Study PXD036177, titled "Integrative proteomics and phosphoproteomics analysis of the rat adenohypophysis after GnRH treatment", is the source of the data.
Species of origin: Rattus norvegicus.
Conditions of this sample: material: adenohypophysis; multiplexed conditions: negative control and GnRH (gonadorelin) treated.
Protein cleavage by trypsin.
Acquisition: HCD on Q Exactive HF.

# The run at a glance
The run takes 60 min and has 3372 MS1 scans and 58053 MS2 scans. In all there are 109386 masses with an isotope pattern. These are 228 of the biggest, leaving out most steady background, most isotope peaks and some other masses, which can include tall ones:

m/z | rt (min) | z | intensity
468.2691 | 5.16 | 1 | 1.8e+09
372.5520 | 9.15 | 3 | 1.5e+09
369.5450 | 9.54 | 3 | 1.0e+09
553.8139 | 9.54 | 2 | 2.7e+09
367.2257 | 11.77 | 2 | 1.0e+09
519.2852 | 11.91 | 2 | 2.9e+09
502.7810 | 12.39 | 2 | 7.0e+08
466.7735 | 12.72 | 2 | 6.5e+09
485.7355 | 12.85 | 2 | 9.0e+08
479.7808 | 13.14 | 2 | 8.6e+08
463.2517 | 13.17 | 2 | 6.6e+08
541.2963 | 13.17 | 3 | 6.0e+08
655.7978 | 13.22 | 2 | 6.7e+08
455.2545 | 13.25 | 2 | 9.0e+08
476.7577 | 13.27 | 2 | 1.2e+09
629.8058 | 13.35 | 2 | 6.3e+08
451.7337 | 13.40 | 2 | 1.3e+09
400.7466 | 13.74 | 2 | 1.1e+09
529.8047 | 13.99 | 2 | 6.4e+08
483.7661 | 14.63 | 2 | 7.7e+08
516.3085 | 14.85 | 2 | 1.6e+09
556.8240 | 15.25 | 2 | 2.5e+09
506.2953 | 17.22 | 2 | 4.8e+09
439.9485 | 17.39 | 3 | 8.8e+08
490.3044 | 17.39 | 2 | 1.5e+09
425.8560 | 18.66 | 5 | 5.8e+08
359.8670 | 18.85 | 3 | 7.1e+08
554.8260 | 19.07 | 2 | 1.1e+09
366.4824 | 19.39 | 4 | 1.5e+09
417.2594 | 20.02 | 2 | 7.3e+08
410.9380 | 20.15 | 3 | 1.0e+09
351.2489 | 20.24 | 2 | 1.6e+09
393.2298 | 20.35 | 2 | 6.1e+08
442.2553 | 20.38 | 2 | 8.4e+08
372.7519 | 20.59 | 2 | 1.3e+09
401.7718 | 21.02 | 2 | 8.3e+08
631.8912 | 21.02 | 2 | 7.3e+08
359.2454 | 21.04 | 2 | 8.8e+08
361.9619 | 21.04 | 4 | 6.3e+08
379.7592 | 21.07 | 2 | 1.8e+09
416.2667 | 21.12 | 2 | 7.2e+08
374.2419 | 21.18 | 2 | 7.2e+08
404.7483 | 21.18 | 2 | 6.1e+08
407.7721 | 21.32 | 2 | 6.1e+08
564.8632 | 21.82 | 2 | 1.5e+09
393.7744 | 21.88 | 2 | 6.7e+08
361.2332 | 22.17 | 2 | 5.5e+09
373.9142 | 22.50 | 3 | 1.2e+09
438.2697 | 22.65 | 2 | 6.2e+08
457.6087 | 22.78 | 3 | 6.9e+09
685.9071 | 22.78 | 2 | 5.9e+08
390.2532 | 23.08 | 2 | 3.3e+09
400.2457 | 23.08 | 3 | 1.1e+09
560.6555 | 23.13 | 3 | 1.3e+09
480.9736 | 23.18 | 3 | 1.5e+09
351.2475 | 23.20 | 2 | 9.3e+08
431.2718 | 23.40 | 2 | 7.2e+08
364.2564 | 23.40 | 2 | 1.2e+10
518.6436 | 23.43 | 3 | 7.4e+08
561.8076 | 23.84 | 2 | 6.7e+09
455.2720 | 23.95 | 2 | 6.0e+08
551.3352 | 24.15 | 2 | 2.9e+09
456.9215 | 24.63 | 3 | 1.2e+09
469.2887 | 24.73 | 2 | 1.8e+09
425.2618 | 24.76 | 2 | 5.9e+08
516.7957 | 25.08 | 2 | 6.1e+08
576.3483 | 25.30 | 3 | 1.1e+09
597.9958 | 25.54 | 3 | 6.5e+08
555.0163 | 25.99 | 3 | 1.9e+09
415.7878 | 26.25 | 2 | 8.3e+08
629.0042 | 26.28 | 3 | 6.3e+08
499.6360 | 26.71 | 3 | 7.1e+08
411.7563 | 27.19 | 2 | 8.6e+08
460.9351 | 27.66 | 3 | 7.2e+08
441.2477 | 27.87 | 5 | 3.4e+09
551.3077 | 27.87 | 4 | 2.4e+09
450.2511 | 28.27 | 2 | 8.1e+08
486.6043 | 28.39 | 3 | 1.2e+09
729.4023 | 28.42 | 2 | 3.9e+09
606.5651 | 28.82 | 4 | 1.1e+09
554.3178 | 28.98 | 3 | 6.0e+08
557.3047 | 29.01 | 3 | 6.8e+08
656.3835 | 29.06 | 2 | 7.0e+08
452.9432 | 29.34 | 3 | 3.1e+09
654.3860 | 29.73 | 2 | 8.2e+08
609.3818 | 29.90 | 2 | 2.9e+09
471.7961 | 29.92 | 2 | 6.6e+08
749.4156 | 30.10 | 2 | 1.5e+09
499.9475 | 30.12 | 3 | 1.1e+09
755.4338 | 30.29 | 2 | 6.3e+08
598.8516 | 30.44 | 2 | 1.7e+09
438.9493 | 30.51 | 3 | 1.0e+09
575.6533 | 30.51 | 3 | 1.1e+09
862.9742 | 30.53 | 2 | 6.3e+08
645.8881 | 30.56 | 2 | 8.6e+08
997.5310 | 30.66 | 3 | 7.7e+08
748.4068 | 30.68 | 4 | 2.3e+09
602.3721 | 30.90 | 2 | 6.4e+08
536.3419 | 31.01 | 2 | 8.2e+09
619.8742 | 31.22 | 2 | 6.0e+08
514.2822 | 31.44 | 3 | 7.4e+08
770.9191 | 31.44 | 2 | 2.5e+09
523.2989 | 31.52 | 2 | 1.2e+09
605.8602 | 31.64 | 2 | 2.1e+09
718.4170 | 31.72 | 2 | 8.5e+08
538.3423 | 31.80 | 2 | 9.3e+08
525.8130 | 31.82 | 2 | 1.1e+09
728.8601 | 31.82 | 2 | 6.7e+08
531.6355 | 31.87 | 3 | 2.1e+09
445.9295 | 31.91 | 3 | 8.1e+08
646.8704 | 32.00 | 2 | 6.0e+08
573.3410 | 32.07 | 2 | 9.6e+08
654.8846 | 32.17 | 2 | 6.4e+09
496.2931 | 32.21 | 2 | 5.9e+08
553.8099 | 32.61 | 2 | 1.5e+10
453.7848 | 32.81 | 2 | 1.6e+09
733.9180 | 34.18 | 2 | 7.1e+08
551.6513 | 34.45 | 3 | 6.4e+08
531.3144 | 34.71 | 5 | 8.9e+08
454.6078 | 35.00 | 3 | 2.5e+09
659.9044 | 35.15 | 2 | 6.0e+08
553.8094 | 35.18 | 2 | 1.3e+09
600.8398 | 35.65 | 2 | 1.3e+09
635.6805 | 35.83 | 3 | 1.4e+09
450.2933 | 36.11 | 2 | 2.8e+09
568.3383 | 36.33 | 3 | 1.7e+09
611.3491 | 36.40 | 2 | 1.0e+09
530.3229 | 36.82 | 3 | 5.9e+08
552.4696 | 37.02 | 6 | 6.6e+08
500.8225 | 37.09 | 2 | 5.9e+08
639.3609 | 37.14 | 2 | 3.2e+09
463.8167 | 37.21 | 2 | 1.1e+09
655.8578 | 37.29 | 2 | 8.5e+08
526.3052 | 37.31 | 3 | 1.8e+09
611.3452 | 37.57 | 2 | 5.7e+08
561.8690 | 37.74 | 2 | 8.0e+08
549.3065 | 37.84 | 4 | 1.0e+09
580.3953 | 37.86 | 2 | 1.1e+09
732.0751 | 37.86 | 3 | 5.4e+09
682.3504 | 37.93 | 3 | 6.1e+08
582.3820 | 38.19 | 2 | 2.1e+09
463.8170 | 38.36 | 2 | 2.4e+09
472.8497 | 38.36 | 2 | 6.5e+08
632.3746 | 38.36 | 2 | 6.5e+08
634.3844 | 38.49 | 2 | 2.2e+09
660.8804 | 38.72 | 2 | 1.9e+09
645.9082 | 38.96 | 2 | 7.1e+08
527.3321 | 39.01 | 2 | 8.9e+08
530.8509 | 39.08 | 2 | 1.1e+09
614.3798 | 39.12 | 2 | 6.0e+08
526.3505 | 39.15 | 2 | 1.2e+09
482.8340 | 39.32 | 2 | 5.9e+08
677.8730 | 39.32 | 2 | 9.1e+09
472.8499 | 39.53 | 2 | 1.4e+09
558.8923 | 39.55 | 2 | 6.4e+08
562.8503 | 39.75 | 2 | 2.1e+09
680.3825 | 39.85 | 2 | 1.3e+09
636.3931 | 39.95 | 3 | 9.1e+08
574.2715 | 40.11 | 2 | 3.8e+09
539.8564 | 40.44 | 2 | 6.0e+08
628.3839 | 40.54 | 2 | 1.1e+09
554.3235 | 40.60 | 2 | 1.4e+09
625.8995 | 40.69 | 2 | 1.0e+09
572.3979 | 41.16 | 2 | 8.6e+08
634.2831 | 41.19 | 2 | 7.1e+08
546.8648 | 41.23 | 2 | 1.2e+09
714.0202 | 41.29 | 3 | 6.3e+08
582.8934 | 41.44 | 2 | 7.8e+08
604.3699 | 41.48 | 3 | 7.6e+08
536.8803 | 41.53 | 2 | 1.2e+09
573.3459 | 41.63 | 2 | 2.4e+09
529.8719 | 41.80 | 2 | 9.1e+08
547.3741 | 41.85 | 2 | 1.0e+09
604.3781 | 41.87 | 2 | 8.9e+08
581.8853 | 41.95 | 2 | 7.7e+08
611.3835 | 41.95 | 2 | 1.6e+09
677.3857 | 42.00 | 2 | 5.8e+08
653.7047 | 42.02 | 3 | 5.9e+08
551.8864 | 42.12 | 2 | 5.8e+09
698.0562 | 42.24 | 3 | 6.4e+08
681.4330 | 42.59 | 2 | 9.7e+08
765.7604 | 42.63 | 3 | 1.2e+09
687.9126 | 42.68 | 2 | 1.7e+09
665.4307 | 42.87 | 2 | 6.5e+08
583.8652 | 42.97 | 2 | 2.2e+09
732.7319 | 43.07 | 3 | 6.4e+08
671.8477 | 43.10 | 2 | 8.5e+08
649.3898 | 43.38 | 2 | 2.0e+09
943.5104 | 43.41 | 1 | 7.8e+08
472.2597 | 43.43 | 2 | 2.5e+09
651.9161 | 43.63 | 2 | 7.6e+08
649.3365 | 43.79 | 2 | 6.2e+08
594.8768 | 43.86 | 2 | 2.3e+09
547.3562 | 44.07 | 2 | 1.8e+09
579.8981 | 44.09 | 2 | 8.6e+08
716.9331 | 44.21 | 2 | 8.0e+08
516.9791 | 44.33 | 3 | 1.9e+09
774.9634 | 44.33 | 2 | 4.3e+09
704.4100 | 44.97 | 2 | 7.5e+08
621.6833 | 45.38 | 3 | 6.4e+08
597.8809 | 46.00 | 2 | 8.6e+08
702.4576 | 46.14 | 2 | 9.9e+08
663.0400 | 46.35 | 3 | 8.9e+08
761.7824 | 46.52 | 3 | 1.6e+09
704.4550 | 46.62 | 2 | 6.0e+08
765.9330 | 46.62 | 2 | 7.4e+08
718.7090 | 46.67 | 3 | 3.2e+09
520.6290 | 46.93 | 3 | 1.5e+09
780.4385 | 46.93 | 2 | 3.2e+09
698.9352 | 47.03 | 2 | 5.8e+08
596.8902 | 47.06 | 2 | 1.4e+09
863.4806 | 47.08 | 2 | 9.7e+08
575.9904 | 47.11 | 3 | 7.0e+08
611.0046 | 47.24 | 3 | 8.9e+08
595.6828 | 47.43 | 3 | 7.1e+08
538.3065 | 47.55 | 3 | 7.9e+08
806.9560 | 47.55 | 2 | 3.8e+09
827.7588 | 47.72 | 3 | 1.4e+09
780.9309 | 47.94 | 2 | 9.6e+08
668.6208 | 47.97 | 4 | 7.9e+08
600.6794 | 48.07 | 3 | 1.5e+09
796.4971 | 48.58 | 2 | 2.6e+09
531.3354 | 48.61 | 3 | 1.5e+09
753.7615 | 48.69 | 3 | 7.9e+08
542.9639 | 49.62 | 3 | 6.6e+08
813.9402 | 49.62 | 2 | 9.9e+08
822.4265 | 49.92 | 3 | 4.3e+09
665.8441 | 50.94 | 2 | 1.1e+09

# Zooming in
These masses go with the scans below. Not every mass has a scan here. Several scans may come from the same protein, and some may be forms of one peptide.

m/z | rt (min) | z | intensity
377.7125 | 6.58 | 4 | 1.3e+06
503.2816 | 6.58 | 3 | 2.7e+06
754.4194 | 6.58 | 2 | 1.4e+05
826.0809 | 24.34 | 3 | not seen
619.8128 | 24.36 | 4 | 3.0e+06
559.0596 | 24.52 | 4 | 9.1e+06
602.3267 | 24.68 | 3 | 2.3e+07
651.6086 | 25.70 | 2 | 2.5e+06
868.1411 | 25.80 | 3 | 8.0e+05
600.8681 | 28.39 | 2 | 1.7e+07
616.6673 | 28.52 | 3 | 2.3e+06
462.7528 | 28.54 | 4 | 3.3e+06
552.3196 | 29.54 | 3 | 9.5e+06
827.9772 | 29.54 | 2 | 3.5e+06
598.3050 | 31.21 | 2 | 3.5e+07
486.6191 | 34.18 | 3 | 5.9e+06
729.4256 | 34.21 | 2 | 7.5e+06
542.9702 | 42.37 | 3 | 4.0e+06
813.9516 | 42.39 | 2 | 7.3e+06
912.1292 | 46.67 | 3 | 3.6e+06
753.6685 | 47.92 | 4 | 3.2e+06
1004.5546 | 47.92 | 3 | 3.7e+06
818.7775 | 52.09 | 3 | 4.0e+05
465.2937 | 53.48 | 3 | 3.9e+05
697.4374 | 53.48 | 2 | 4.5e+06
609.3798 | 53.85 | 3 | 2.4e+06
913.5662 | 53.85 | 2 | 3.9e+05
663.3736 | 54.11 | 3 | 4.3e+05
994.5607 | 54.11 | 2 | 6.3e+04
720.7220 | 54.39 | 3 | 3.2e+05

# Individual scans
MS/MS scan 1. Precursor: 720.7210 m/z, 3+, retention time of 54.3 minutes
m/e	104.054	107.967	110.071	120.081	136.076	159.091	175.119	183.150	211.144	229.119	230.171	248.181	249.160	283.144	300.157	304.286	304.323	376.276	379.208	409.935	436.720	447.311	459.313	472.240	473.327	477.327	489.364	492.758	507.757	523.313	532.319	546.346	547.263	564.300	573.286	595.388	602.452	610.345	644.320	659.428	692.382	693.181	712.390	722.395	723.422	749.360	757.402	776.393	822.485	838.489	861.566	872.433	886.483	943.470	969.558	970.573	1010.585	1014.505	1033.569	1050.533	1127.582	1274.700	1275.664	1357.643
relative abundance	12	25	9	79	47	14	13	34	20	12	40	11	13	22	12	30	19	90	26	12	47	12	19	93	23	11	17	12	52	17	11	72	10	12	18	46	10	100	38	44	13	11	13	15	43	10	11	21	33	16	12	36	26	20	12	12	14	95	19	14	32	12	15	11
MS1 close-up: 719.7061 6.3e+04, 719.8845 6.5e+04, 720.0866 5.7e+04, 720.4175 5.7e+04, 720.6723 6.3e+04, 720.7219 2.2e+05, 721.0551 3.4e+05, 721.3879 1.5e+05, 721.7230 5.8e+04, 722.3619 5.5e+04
Possible sequences:
  (+229.16)-NNDALDAALFYLSM(+15.99)K(+229.16) 99%
Protein: Dmx-like 2 (Dmxl2, F1M3W5)
Ion assignments:
ion	m/z
imm M	104.054
imm F	120.081
imm Y	136.076
tag ion	230.171
DAL internal	300.157
y1	376.276
y2-64	459.313
y2	523.313
y3-64	546.346
b3	573.286
y3	610.345
b4	644.320
y4-64	659.428
y4	723.422
b5	757.402
b6	872.433
y5	886.483
b7	943.470
y6-64	969.558
b8	1014.505
y6	1033.569
b9	1127.582

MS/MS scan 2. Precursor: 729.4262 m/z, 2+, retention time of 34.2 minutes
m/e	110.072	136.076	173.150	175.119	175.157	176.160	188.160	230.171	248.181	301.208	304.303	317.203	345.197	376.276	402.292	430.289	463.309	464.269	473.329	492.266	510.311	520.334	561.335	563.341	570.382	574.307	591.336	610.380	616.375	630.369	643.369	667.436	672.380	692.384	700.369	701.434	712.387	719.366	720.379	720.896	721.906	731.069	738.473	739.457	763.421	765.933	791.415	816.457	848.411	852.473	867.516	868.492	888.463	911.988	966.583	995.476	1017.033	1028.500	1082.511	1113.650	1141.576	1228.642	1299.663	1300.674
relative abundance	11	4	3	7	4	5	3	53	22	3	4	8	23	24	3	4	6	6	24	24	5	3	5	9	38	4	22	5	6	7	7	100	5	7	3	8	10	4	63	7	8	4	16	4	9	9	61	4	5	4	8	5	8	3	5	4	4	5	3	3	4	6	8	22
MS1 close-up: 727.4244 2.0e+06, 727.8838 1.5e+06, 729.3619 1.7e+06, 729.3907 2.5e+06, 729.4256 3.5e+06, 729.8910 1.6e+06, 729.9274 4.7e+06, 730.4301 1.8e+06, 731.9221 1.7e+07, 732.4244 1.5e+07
Possible sequences:
  (+229.16)-DFVEAPPPK(+229.16) 99%
Protein: La ribonucleoprotein 1, translational regulator (Larp1, A0A8I6GJC3)
Ion assignments:
ion	m/z
tag ion	230.171
a1	317.203
b1	345.197
y1	376.276
a2	464.269
y2	473.329
b2	492.266
a3	563.341
y3	570.382
b3	591.336
y4	667.436
a4	692.384
b4	720.379
y5	738.473
a5	763.421
b5	791.415
y6	867.516
b6	888.463
y7	966.583
y8	1113.650
Probably co-isolated: (+229.16)-SIC(+57.02)EEFSK(+229.16), 2+, precursor 729.39. Ions: b2 430.289, y2 463.309, y3 610.380, b4 719.366, b6 995.476, y6 1028.500, b7 1082.511, y7 1141.576

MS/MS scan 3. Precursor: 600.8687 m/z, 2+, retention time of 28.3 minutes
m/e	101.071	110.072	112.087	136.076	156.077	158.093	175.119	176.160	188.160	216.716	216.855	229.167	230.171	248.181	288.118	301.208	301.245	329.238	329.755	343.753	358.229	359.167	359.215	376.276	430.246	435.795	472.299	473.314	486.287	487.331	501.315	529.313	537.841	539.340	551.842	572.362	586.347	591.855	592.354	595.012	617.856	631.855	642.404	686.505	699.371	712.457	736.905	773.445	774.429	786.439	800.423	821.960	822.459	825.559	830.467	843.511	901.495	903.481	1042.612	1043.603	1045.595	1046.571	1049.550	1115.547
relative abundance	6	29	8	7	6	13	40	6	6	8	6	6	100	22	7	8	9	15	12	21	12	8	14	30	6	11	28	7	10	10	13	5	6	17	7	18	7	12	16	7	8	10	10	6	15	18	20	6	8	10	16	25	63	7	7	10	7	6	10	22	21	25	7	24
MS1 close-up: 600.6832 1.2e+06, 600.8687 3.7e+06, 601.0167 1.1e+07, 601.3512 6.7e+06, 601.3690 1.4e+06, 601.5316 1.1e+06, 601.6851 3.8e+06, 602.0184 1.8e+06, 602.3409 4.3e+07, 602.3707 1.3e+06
Possible sequences:
  (+229.16)-QQLLISGGR 90%
Protein: Dmx-like 2 (Dmxl2, F1M3W5)
Ion assignments:
ion	m/z
imm Q	101.071
imm R-17	112.087
y1-17	158.093
y1	175.119
tag ion	230.171
b1	358.229
y4-17	359.167
b2	486.287
precursor-17^2	592.354
b4	712.457
y8	843.511

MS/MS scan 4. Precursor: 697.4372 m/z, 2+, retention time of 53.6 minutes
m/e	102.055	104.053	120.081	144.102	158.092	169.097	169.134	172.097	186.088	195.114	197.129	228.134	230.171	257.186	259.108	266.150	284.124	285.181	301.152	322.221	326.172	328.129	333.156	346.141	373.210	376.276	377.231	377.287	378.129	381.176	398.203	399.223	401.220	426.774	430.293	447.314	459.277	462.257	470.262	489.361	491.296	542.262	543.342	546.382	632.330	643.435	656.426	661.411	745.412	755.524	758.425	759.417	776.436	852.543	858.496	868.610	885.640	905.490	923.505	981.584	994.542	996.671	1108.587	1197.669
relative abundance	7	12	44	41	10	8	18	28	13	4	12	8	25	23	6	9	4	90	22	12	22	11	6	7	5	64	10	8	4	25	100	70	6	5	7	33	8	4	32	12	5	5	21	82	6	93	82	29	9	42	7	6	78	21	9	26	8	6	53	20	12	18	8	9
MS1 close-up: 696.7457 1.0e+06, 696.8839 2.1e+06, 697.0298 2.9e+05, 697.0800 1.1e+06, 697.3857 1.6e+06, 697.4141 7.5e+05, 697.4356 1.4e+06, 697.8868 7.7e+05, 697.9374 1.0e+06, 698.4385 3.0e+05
Possible sequences:
  (+229.16)-SLLLVLQPPAN 98%
Protein: Alpha-mannosidase 2C1 (Man2c1, P21139)
Ion assignments:
ion	m/z
y2-18	186.088
tag ion	230.171
y3-17	284.124
y3	301.152
y4-17	381.176
y4	398.203
b2	430.293
b5	755.524
b6	868.610
b7	996.671

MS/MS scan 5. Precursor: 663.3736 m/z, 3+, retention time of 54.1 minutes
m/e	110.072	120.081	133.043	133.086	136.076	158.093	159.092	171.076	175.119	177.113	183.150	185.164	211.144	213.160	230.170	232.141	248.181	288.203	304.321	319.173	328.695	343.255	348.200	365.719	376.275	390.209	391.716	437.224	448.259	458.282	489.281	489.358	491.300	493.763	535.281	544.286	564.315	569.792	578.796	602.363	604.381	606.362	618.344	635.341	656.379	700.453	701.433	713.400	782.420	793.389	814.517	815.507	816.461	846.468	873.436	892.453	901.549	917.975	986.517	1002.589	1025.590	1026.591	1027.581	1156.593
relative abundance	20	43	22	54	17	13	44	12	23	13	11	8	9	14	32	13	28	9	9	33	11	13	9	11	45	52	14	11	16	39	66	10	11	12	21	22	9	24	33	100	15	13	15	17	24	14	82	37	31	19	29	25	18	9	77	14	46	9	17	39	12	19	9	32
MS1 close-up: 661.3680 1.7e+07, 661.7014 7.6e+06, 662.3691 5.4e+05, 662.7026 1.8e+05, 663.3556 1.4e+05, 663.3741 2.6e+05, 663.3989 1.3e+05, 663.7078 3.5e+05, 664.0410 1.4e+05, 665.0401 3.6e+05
Possible sequences:
  (+229.16)-LDPTGC(+57.02)LTSLVLVASGR 99%
Protein: Alpha-mannosidase 2C1 (Man2c1, P21139)
Ion assignments:
ion	m/z
imm C(cam)	133.043
y1-17	158.093
y1	175.119
LV-28 internal	185.164
LV internal	213.160
tag ion	230.170
y2	232.141
y3	319.173
b1	343.255
y4	390.209
b2	458.282
y5	489.281
y6	602.363
b4	656.379
y7	701.433
b5	713.400
y8	814.517
b6	873.436
y9	901.549
b7	986.517
y10	1002.589
b9-18	1156.593

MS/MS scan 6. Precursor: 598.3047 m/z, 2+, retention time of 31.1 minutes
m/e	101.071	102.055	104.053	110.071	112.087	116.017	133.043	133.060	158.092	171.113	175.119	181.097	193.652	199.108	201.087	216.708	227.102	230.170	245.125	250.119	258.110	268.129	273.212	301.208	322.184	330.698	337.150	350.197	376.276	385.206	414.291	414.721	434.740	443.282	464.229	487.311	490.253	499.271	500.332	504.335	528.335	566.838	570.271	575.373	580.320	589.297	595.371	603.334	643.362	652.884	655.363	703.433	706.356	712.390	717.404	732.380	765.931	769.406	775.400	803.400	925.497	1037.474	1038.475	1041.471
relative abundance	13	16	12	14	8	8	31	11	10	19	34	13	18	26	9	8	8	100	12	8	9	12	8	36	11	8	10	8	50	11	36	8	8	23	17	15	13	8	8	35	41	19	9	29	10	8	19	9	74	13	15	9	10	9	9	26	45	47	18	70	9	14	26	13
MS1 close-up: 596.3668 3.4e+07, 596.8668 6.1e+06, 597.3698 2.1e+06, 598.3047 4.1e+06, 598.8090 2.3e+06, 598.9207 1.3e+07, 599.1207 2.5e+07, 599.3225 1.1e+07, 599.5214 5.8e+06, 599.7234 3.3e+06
Possible sequences:
  (+229.16)-MELEAMSR 90%
Protein: Dolichyl-diphosphooligosaccharide-protein glycosyltransferase subunit TMEM258 (Tmem258, A6I013)
Ion assignments:
ion	m/z
imm E	102.055
imm M	104.053
imm R-17	112.087
y1-17	158.092
y1	175.119
tag ion	230.170
y2-17	245.125
y4	464.229
b2	490.253
precursor-18^2	589.297
b3	603.334
y6	706.356
b4	732.380
Probably co-isolated: (+229.16)-AINDC(+57.02)PTSSLATPEDK(+229.16)EQAQK(+229.16), 5+, precursor 598.92. Ions: y1 376.276, b2 414.291, y2 504.335, b3 528.335, y3 575.373, b4 643.362, y4 703.433

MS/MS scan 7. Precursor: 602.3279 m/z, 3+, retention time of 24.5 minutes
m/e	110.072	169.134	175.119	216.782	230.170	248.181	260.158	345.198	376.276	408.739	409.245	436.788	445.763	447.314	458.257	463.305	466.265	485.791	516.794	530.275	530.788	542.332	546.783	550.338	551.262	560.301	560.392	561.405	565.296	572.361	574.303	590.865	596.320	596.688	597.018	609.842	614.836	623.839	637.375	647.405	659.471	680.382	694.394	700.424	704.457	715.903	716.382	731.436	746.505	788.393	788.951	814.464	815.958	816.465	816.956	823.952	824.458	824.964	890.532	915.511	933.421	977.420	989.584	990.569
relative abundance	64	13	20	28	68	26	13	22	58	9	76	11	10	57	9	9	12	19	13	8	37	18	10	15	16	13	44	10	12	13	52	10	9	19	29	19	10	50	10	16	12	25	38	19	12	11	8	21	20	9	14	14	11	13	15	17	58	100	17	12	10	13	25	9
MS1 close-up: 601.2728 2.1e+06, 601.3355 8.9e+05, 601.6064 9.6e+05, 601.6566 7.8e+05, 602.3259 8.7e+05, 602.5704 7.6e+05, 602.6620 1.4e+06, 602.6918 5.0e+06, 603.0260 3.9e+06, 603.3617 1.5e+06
Possible sequences:
  (+229.16)-DLGK(+229.16)PEVGEC(+57.02)SR 90%
Protein: Citron rho-interacting kinase (Cit, E9PSL7)
Ion assignments:
ion	m/z
y1	175.119
tag ion	230.170
b1	345.198
b4^2	436.788
precursor-18^3	596.320
y8	933.421

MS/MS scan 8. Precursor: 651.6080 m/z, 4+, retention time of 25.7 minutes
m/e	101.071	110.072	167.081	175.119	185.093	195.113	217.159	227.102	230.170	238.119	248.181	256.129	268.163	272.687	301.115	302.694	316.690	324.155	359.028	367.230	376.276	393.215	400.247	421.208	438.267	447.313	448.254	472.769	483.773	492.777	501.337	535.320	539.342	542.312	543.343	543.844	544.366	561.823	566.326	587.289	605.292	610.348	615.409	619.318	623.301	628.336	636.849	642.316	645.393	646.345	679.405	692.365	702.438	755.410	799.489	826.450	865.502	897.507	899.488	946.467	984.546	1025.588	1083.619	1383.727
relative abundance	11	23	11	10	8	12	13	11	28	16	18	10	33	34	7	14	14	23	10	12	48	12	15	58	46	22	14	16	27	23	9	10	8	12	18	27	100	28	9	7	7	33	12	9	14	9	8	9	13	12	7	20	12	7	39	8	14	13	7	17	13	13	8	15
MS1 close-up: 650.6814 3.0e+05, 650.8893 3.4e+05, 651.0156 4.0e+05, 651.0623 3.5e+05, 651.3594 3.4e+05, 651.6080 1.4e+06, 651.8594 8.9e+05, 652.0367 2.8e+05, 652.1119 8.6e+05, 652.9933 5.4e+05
Possible sequences:
  (+229.16)-HAPPPPSAVN(+0.98)GQPPPEPSAPAK(+229.16) via the M+1 peak 90%
Protein: La ribonucleoprotein 1, translational regulator (Larp1, A0A8I6GJC3)
Ion assignments:
ion	m/z
imm Q	101.071
imm H	110.072
PS-18 internal	167.081
PS internal	185.093
PP internal	195.113
PE internal	227.102
tag ion	230.170
PSA-18 internal	238.119
PSA internal	256.129
b3^2	268.163
y3^2	272.687
N(+0.98)GQ internal	301.115
b4^2	316.690
PPE internal	324.155
b1	367.230
y1	376.276
y6^2	400.247
PPPE internal	421.208
b2	438.267
y2	447.313
b7-18^2	448.254
b8-18^2	483.773
b8^2	492.777
b3	535.320
b9^2	542.312
y3	544.366
y9^2	561.823
PPPEPS internal	605.292
y10^2	610.348
y4	615.409
b11^2	628.336
b12^2	692.365
y5	702.438
y6	799.489
b8	984.546
y8	1025.588
b9	1083.619
b12	1383.727

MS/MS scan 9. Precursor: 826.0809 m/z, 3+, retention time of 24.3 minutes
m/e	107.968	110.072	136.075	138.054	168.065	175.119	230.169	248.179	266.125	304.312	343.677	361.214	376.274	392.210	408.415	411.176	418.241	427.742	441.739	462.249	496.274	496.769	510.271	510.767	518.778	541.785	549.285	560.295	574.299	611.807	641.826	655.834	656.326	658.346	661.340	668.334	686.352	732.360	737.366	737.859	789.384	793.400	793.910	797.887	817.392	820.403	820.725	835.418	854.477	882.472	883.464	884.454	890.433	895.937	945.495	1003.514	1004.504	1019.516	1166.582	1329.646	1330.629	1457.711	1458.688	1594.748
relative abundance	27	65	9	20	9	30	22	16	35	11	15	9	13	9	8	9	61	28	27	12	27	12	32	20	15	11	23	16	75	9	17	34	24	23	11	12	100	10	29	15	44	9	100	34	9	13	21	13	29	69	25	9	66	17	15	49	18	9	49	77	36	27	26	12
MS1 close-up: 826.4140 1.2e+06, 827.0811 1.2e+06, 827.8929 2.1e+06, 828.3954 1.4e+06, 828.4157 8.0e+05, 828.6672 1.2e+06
Possible sequences:
  (+229.16)-MTSHPVHQYYLTGAQDGSVR 99%
Protein: Dmx-like 2 (Dmxl2, F1M3W5)
Ion assignments:
ion	m/z
imm H	110.072
imm Y	136.075
y1	175.119
tag ion	230.169
HQ internal	266.125
b4^2	343.677
b1	361.214
b5^2	392.210
y4	418.241
b6^2	441.739
PVHQ internal	462.249
b7^2	510.271
b3	549.285
b8^2	574.299
b9^2	655.834
y12-18^2	656.326
y6	661.340
b4-18	668.334
b4	686.352
y7	732.360
b10^2	737.366
y8	789.384
b11^2	793.910
y14^2	797.887
precursor-17^3	820.403
b12-18^2	835.418
a6	854.477
b6	882.472
y9	890.433
y16^2	895.937
y10	1003.514
b7	1019.516
y11	1166.582
y12	1329.646
y13	1457.711
y14	1594.748

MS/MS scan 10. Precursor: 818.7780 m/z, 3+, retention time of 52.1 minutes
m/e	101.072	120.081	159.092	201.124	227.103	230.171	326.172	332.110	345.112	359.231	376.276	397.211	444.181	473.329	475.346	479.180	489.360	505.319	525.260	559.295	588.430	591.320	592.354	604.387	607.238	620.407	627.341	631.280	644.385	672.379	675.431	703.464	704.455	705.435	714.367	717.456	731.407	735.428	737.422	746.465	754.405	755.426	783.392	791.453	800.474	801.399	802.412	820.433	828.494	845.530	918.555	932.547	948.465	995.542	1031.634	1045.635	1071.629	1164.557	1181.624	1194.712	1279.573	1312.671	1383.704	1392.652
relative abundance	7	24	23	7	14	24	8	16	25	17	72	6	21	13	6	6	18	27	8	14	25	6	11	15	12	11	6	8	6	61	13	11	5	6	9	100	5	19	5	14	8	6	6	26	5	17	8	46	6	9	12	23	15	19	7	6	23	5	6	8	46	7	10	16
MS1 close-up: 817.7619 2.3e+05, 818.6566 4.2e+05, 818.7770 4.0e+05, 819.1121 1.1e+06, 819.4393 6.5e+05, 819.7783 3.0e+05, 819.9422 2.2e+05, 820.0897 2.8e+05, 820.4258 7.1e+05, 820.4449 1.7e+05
Possible sequences:
  (+229.16)-SFIGTPYWMAPEVAAVEK(+229.16) 99%
Protein: Mitogen-activated protein kinase kinase kinase kinase (Map4k5, D3ZHL6)
Ion assignments:
ion	m/z
imm F	120.081
imm W	159.092
tag ion	230.171
PEV internal	326.172
y1	376.276
APEV internal	397.211
y2	505.319
y3	604.387
y4	675.431
b5	735.428
y5	746.465
y6-17	828.494
y6	845.530
b7	995.542
y8	1071.629
b8	1181.624
b9	1312.671
b10	1383.704

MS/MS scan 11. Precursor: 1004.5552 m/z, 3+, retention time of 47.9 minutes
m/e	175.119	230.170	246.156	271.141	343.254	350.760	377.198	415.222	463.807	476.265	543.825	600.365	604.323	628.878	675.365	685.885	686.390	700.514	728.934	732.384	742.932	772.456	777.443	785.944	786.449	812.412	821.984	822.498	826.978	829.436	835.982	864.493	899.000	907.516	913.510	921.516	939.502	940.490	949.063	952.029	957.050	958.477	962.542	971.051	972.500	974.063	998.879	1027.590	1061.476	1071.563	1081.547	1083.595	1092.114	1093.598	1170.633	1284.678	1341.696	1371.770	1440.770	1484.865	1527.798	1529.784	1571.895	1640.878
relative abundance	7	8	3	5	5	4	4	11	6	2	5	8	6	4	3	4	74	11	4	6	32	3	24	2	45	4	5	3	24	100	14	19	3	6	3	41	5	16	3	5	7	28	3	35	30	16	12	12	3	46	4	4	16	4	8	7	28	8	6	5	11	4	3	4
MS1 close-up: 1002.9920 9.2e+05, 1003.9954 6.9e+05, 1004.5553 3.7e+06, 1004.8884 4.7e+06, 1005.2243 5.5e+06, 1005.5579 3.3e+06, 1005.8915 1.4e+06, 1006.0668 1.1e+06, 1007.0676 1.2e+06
Possible sequences:
  (+229.16)-LK(+229.16)PEC(+57.02)LGDISVGNVLEPGAGAVMAR 99%
Protein: 3-ketoacyl-CoA thiolase A, peroxisomal (Acaa1a, P21775)
Ion assignments:
ion	m/z
y1	175.119
tag ion	230.170
y2	246.156
VGN internal	271.141
b1	343.254
b2^2	350.760
y3	377.198
y9^2	415.222
b4^2	463.807
y4	476.265
b5^2	543.825
b6^2	600.365
y6	604.323
b7^2	628.878
y7	675.365
b8^2	686.390
b2	700.514
y8	732.384
b9^2	742.932
b10-18^2	777.443
b10^2	786.449
y9-17	812.412
b11-18^2	826.978
y9	829.436
b11^2	835.982
b12^2	864.493
b13^2	921.516
y10	958.477
b14-17^2	962.542
b14^2	971.051
precursor-17^3	998.879
b15^2	1027.590
y11	1071.563
b16-17^2	1083.595
b16^2	1092.114
y12	1170.633
y13	1284.678
y14	1341.696
b8	1371.770
y15	1440.770
b9	1484.865
y16	1527.798
b10	1571.895
y17	1640.878

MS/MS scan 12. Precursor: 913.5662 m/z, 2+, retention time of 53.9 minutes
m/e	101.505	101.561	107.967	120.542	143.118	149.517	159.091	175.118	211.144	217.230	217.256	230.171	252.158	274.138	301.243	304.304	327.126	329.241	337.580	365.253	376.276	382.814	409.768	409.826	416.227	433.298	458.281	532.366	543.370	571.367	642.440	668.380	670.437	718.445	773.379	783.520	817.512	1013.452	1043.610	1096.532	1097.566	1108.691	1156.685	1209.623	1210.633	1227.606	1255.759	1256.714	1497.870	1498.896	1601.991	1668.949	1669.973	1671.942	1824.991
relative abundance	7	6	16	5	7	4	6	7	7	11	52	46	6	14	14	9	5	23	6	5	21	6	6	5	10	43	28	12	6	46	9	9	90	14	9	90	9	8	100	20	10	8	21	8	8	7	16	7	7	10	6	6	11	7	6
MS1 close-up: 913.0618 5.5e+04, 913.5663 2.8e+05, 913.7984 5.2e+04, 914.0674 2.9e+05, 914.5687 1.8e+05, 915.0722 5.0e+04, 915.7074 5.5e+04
Possible sequences:
  (+229.16)-VELVIPEVWVGK(+229.16) 99%
Protein: Alpha-mannosidase 2C1 (Man2c1, P21139)
Ion assignments:
ion	m/z
imm W	159.091
IP internal	211.144
tag ion	230.171
a1	301.243
b1	329.241
y1	376.276
y2	433.298
b2	458.281
y3	532.366
a3	543.370
b3	571.367
a4	642.440
b4	670.437
y4	718.445
b5	783.520
y5	817.512
y7	1043.610
b8	1108.691
y8	1156.685
y9	1255.759

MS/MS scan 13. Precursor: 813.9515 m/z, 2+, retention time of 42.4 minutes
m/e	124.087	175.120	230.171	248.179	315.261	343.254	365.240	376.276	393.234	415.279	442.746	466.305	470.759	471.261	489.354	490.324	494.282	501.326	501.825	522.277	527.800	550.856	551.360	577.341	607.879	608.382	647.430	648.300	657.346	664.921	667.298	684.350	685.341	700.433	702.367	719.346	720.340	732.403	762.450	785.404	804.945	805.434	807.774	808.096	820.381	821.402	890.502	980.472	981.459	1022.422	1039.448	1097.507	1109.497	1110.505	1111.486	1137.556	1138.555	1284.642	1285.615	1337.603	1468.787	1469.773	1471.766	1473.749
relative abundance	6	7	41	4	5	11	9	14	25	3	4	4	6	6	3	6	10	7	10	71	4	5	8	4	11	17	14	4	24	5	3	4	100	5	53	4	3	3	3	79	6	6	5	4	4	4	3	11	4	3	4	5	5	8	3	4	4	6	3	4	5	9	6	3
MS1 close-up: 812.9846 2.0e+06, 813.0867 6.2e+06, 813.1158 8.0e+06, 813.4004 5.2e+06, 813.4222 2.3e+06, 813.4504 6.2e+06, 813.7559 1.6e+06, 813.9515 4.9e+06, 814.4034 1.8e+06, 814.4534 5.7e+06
Possible sequences:
  (+229.16)-LFSC(+57.02)GADGTLK(+229.16) 90%
Protein: Dmx-like 2 (Dmxl2, F1M3W5)
Ion assignments:
ion	m/z
tag ion	230.171
a1	315.261
b1	343.254
y1	376.276
y2	489.354
b2	490.324
y4	647.430
y5	762.450
precursor-18^2	804.945
precursor-17^2	805.434
y7	890.502
b7	980.472
y9	1137.556
b9	1138.555
y10	1284.642

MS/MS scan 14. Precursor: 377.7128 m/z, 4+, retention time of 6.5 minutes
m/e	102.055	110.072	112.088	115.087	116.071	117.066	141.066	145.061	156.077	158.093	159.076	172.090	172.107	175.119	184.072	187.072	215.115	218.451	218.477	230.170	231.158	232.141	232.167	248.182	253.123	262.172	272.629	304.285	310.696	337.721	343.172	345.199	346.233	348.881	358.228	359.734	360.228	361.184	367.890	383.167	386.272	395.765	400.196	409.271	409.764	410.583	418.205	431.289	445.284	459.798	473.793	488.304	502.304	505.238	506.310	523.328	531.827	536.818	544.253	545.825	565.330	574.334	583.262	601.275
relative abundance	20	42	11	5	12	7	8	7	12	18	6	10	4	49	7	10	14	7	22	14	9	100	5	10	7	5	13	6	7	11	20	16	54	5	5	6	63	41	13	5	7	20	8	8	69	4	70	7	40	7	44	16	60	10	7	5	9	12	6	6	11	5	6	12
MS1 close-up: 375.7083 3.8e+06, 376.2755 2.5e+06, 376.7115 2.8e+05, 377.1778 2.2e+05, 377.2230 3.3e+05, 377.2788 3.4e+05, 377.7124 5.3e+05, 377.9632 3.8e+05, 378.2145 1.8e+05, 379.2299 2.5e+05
Possible sequences:
  (+229.16)-RHPVVAGGSGEGR 99%
Protein: La ribonucleoprotein 1, translational regulator (Larp1, A0A8I6GJC3)
Ion assignments:
ion	m/z
imm E	102.055
imm H	110.072
imm R-17	112.088
GS-28 internal	117.066
GS internal	145.061
y1-17	158.093
GE-28 internal	159.076
y3-18^2	172.090
y1	175.119
GE internal	187.072
y2-17	215.115
tag ion	230.170
y2	232.141
y5^2	253.123
b2^2	262.172
y6-18^2	272.629
b3^2	310.696
y3-18	343.172
b4^2	360.228
y3	361.184
b1	386.272
y4-18	400.196
b5^2	409.764
y4	418.205
b6^2	445.284
b7^2	473.793
b8^2	502.304
y5	505.238
b2-17	506.310
b2	523.328
b9-18^2	536.818
y6-18	544.253
b9^2	545.825
b10-18^2	565.330
b10^2	574.334
y7-18	601.275

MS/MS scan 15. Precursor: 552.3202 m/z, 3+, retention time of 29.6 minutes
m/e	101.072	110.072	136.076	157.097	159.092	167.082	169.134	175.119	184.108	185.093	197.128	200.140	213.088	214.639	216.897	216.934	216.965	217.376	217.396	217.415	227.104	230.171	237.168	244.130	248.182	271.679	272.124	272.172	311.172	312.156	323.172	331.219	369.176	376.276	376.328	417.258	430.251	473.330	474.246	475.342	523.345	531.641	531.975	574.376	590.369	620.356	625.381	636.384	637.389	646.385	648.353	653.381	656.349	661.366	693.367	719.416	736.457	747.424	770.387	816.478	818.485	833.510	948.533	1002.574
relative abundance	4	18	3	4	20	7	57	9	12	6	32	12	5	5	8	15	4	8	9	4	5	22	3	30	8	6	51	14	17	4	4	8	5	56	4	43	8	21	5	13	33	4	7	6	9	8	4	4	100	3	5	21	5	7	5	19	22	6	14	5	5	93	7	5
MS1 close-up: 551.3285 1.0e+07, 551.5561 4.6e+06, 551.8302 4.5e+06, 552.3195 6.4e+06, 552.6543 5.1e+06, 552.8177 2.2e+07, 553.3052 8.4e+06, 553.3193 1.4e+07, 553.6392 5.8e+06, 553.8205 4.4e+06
Possible sequences:
  (+229.16)-TPPQPSVEDVK(+229.16) 90%
Protein: Dmx-like 2 (Dmxl2, F1M3W5)
Ion assignments:
ion	m/z
imm Q	101.072
tag ion	230.171
b1	331.219
y1	376.276
y2	475.342
y3	590.369
b4	653.381
y4	719.416
y5	818.485
y7	1002.574

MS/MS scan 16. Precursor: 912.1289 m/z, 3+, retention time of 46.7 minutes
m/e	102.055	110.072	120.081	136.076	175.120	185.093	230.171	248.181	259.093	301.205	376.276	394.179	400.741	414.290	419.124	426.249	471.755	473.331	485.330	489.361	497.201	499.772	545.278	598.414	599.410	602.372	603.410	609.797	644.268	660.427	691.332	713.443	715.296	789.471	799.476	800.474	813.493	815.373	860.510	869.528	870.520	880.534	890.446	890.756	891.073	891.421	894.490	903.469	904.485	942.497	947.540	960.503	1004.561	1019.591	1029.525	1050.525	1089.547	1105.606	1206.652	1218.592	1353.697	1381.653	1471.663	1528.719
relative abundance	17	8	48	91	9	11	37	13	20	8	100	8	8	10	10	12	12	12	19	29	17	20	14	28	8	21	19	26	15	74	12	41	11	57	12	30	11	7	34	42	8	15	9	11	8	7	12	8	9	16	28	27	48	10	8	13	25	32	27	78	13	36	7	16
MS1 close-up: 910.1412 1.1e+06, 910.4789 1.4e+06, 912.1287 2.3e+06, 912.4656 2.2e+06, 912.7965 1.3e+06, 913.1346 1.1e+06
Possible sequences:
  (+229.16)-ALALDSC(+57.02)EEYFTTGSAEGNIK(+229.16) 99%
Protein: Dmx-like 2 (Dmxl2, F1M3W5)
Ion assignments:
ion	m/z
imm E	102.055
imm F	120.081
imm Y	136.076
tag ion	230.171
EE internal	259.093
b1	301.205
y1	376.276
b2	414.290
C(+57.02)EE internal	419.124
b3	485.330
y2	489.361
b4	598.414
y3	603.410
y4	660.427
b5	713.443
y5	789.471
b6	800.474
y6	860.510
b7-18	942.497
y7	947.540
b7	960.503
y8	1004.561
b8	1089.547
y9	1105.606
y10	1206.652
b9	1218.592
b10	1381.653
b11	1528.719

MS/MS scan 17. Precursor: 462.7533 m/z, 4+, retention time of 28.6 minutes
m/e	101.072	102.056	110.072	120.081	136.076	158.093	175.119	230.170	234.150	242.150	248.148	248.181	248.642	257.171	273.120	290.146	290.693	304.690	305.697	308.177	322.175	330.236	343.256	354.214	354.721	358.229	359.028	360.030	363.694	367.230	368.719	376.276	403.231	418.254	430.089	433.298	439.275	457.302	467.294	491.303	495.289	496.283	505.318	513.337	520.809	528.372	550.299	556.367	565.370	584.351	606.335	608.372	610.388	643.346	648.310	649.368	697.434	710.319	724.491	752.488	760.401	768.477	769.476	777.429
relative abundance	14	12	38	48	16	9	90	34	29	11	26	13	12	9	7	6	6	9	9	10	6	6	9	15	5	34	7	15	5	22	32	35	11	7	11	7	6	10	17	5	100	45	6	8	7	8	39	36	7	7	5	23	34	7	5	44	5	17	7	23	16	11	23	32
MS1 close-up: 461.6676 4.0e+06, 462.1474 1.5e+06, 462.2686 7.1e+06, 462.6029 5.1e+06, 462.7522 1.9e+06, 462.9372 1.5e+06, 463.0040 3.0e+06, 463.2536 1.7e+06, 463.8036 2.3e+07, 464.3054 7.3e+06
Possible sequences:
  (+229.16)-HEFTYALM(+15.99)PHK(+229.16) 99%
Protein: Alpha-mannosidase 2C1 (Man2c1, P21139)
Ion assignments:
ion	m/z
imm E	102.056
imm H	110.072
imm F	120.081
imm Y	136.076
tag ion	230.170
b2^2	248.642
y2^2	257.171
y3^2	305.697
b3^2	322.175
b4-18^2	363.694
b1	367.230
y1	376.276
y2	513.337
y3	610.388
b3	643.346
Probably co-isolated: (+229.16)-QHIQVFIDR, 3+, precursor 462.27. Ions: y1 175.119, y2 290.146, y3 403.231, b2 495.289, y4 550.299, b3 608.372, y5 649.368, y6 777.429

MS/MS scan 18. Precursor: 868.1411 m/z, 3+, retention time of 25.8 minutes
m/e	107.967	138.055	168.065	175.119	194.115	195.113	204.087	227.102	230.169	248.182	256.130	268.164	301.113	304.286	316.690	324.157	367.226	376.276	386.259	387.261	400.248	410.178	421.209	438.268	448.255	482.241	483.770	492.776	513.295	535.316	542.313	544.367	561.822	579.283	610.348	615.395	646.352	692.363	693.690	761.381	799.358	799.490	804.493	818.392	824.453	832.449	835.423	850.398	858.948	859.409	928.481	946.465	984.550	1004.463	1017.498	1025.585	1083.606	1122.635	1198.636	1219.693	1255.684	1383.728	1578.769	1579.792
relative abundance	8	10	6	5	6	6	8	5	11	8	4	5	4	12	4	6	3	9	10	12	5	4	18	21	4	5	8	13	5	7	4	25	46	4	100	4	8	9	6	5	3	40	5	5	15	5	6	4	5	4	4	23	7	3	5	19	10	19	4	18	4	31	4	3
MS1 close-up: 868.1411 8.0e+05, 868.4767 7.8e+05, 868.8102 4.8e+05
Possible sequences:
  (+229.16)-HAPPPPSAVN(+0.98)GQPPPEPSAPAK(+229.16) 98%
Protein: La ribonucleoprotein 1, translational regulator (Larp1, A0A8I6GJC3)
Ion assignments:
ion	m/z
PP internal	195.113
PE internal	227.102
tag ion	230.169
PSA internal	256.130
b3^2	268.164
N(+0.98)GQ internal	301.113
b4^2	316.690
PPE internal	324.157
b1	367.226
y1	376.276
y6^2	400.248
PPPE internal	421.209
b2	438.268
b7-18^2	448.255
b8-18^2	483.770
b8^2	492.776
y8^2	513.295
b3	535.316
b9^2	542.313
y3	544.367
y9^2	561.822
y10^2	610.348
y4	615.395
b12^2	692.363
y6	799.490
y17-18^2	928.481
b8	984.550
y8	1025.585
b9	1083.606
y9	1122.635
b10	1198.636
y10	1219.693
b12	1383.728

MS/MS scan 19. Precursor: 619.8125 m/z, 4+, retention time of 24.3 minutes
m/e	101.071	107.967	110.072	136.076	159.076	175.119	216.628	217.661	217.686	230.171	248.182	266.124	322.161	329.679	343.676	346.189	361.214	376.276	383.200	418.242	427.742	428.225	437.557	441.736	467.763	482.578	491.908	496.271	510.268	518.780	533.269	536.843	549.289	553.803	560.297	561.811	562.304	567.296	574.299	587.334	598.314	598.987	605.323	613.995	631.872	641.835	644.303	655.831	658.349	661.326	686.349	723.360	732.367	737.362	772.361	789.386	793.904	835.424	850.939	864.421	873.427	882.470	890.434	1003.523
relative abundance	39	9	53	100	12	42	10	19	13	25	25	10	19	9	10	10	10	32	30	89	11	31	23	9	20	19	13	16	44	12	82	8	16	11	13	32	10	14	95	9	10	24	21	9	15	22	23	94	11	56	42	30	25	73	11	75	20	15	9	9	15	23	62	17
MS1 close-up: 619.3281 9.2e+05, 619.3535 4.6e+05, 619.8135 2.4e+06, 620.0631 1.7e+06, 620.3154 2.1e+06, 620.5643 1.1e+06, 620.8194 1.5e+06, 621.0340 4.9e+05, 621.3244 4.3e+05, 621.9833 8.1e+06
The same neutral mass as scan 9, at another charge and at about the same time. Shared peaks include that scan's b11^2, y1, y4, y6, y7, y8, y9 and y10.
Possible sequences:
  (+229.16)-MTSHPVHQYYLTGAQDGSVR 99%
Protein: Dmx-like 2 (Dmxl2, F1M3W5)
Ion assignments:
ion	m/z
imm Q	101.071
imm H	110.072
imm Y	136.076
TG internal	159.076
y1	175.119
tag ion	230.171
HQ internal	266.124
y6-18^2	322.161
b4^2	343.676
b1	361.214
b8^3	383.200
y4	418.242
b9^3	437.557
b6^2	441.736
b10^3	491.908
b7^2	510.268
y5	533.269
b3	549.289
b8^2	574.299
y6-17	644.303
b9^2	655.831
y6	661.326
b4	686.349
y7	732.367
b10^2	737.362
y8-17	772.361
y8	789.386
b11^2	793.904
b12-18^2	835.424
b13-17^2	864.421
b6	882.470
y9	890.434
y10	1003.523

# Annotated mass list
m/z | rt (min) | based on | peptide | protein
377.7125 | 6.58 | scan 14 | (+229.16)-RHPVVAGGSGEGR | Larp1
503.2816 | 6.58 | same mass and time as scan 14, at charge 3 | (+229.16)-RHPVVAGGSGEGR | Larp1
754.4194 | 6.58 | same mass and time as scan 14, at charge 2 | (+229.16)-RHPVVAGGSGEGR | Larp1
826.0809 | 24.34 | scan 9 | (+229.16)-MTSHPVHQYYLTGAQDGSVR | Dmxl2
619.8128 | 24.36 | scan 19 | (+229.16)-MTSHPVHQYYLTGAQDGSVR | Dmxl2
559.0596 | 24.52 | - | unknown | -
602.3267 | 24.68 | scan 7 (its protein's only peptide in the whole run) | (+229.16)-DLGK(+229.16)PEVGEC(+57.02)SR | Cit (rests on one peptide)
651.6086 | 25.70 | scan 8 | (+229.16)-HAPPPPSAVN(+0.98)GQPPPEPSAPAK(+229.16) via the M+1 peak | Larp1
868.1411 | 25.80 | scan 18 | (+229.16)-HAPPPPSAVN(+0.98)GQPPPEPSAPAK(+229.16) | Larp1
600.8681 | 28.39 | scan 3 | (+229.16)-QQLLISGGR | Dmxl2
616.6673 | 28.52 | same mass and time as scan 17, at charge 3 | (+229.16)-HEFTYALM(+15.99)PHK(+229.16) | Man2c1
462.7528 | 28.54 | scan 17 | (+229.16)-HEFTYALM(+15.99)PHK(+229.16) | Man2c1
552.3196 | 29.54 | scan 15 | (+229.16)-TPPQPSVEDVK(+229.16) | Dmxl2
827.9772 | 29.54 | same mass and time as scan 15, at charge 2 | (+229.16)-TPPQPSVEDVK(+229.16) | Dmxl2
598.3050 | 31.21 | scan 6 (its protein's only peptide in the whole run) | (+229.16)-MELEAMSR | Tmem258 (rests on one peptide)
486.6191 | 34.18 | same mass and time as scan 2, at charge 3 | (+229.16)-DFVEAPPPK(+229.16) | Larp1
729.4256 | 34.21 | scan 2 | (+229.16)-DFVEAPPPK(+229.16) | Larp1
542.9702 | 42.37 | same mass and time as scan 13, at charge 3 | (+229.16)-LFSC(+57.02)GADGTLK(+229.16) | Dmxl2
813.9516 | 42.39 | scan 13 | (+229.16)-LFSC(+57.02)GADGTLK(+229.16) | Dmxl2
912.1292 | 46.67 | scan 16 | (+229.16)-ALALDSC(+57.02)EEYFTTGSAEGNIK(+229.16) | Dmxl2
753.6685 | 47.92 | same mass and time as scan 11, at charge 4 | (+229.16)-LK(+229.16)PEC(+57.02)LGDISVGNVLEPGAGAVMAR | Acaa1a
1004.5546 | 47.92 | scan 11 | (+229.16)-LK(+229.16)PEC(+57.02)LGDISVGNVLEPGAGAVMAR | Acaa1a
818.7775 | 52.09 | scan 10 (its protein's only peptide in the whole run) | (+229.16)-SFIGTPYWMAPEVAAVEK(+229.16) | Map4k5 (rests on one peptide)
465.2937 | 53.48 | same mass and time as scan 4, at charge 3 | (+229.16)-SLLLVLQPPAN | Man2c1
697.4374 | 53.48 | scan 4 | (+229.16)-SLLLVLQPPAN | Man2c1
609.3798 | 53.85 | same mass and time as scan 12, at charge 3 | (+229.16)-VELVIPEVWVGK(+229.16) | Man2c1
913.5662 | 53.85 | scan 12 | (+229.16)-VELVIPEVWVGK(+229.16) | Man2c1
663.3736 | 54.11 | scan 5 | (+229.16)-LDPTGC(+57.02)LTSLVLVASGR | Man2c1
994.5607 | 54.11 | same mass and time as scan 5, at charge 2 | (+229.16)-LDPTGC(+57.02)LTSLVLVASGR | Man2c1
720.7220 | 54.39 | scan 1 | (+229.16)-NNDALDAALFYLSM(+15.99)K(+229.16) | Dmxl2

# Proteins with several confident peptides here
- Scans 1, 3, 9, 13, 15, 16 and 19: 6 peptides of Dmx-like 2 (Dmxl2, F1M3W5). These scans cover residues 1661-1675, 2239-2249, 2789-2808, 2932-2940, 2967-2987 and 3028-3038 of its 3056 residues.
- Scans 2, 8, 14 and 18: 3 peptides of La ribonucleoprotein 1, translational regulator (Larp1, A0A8I6GJC3). These scans cover residues 221-229, 236-257 and 1147-1159 of its 1204 residues.
- Scans 4, 5, 12 and 17: 4 peptides of Alpha-mannosidase 2C1 (Man2c1, P21139). These scans cover residues 83-94, 698-714, 902-912 and 1030-1040 of its 1040 residues.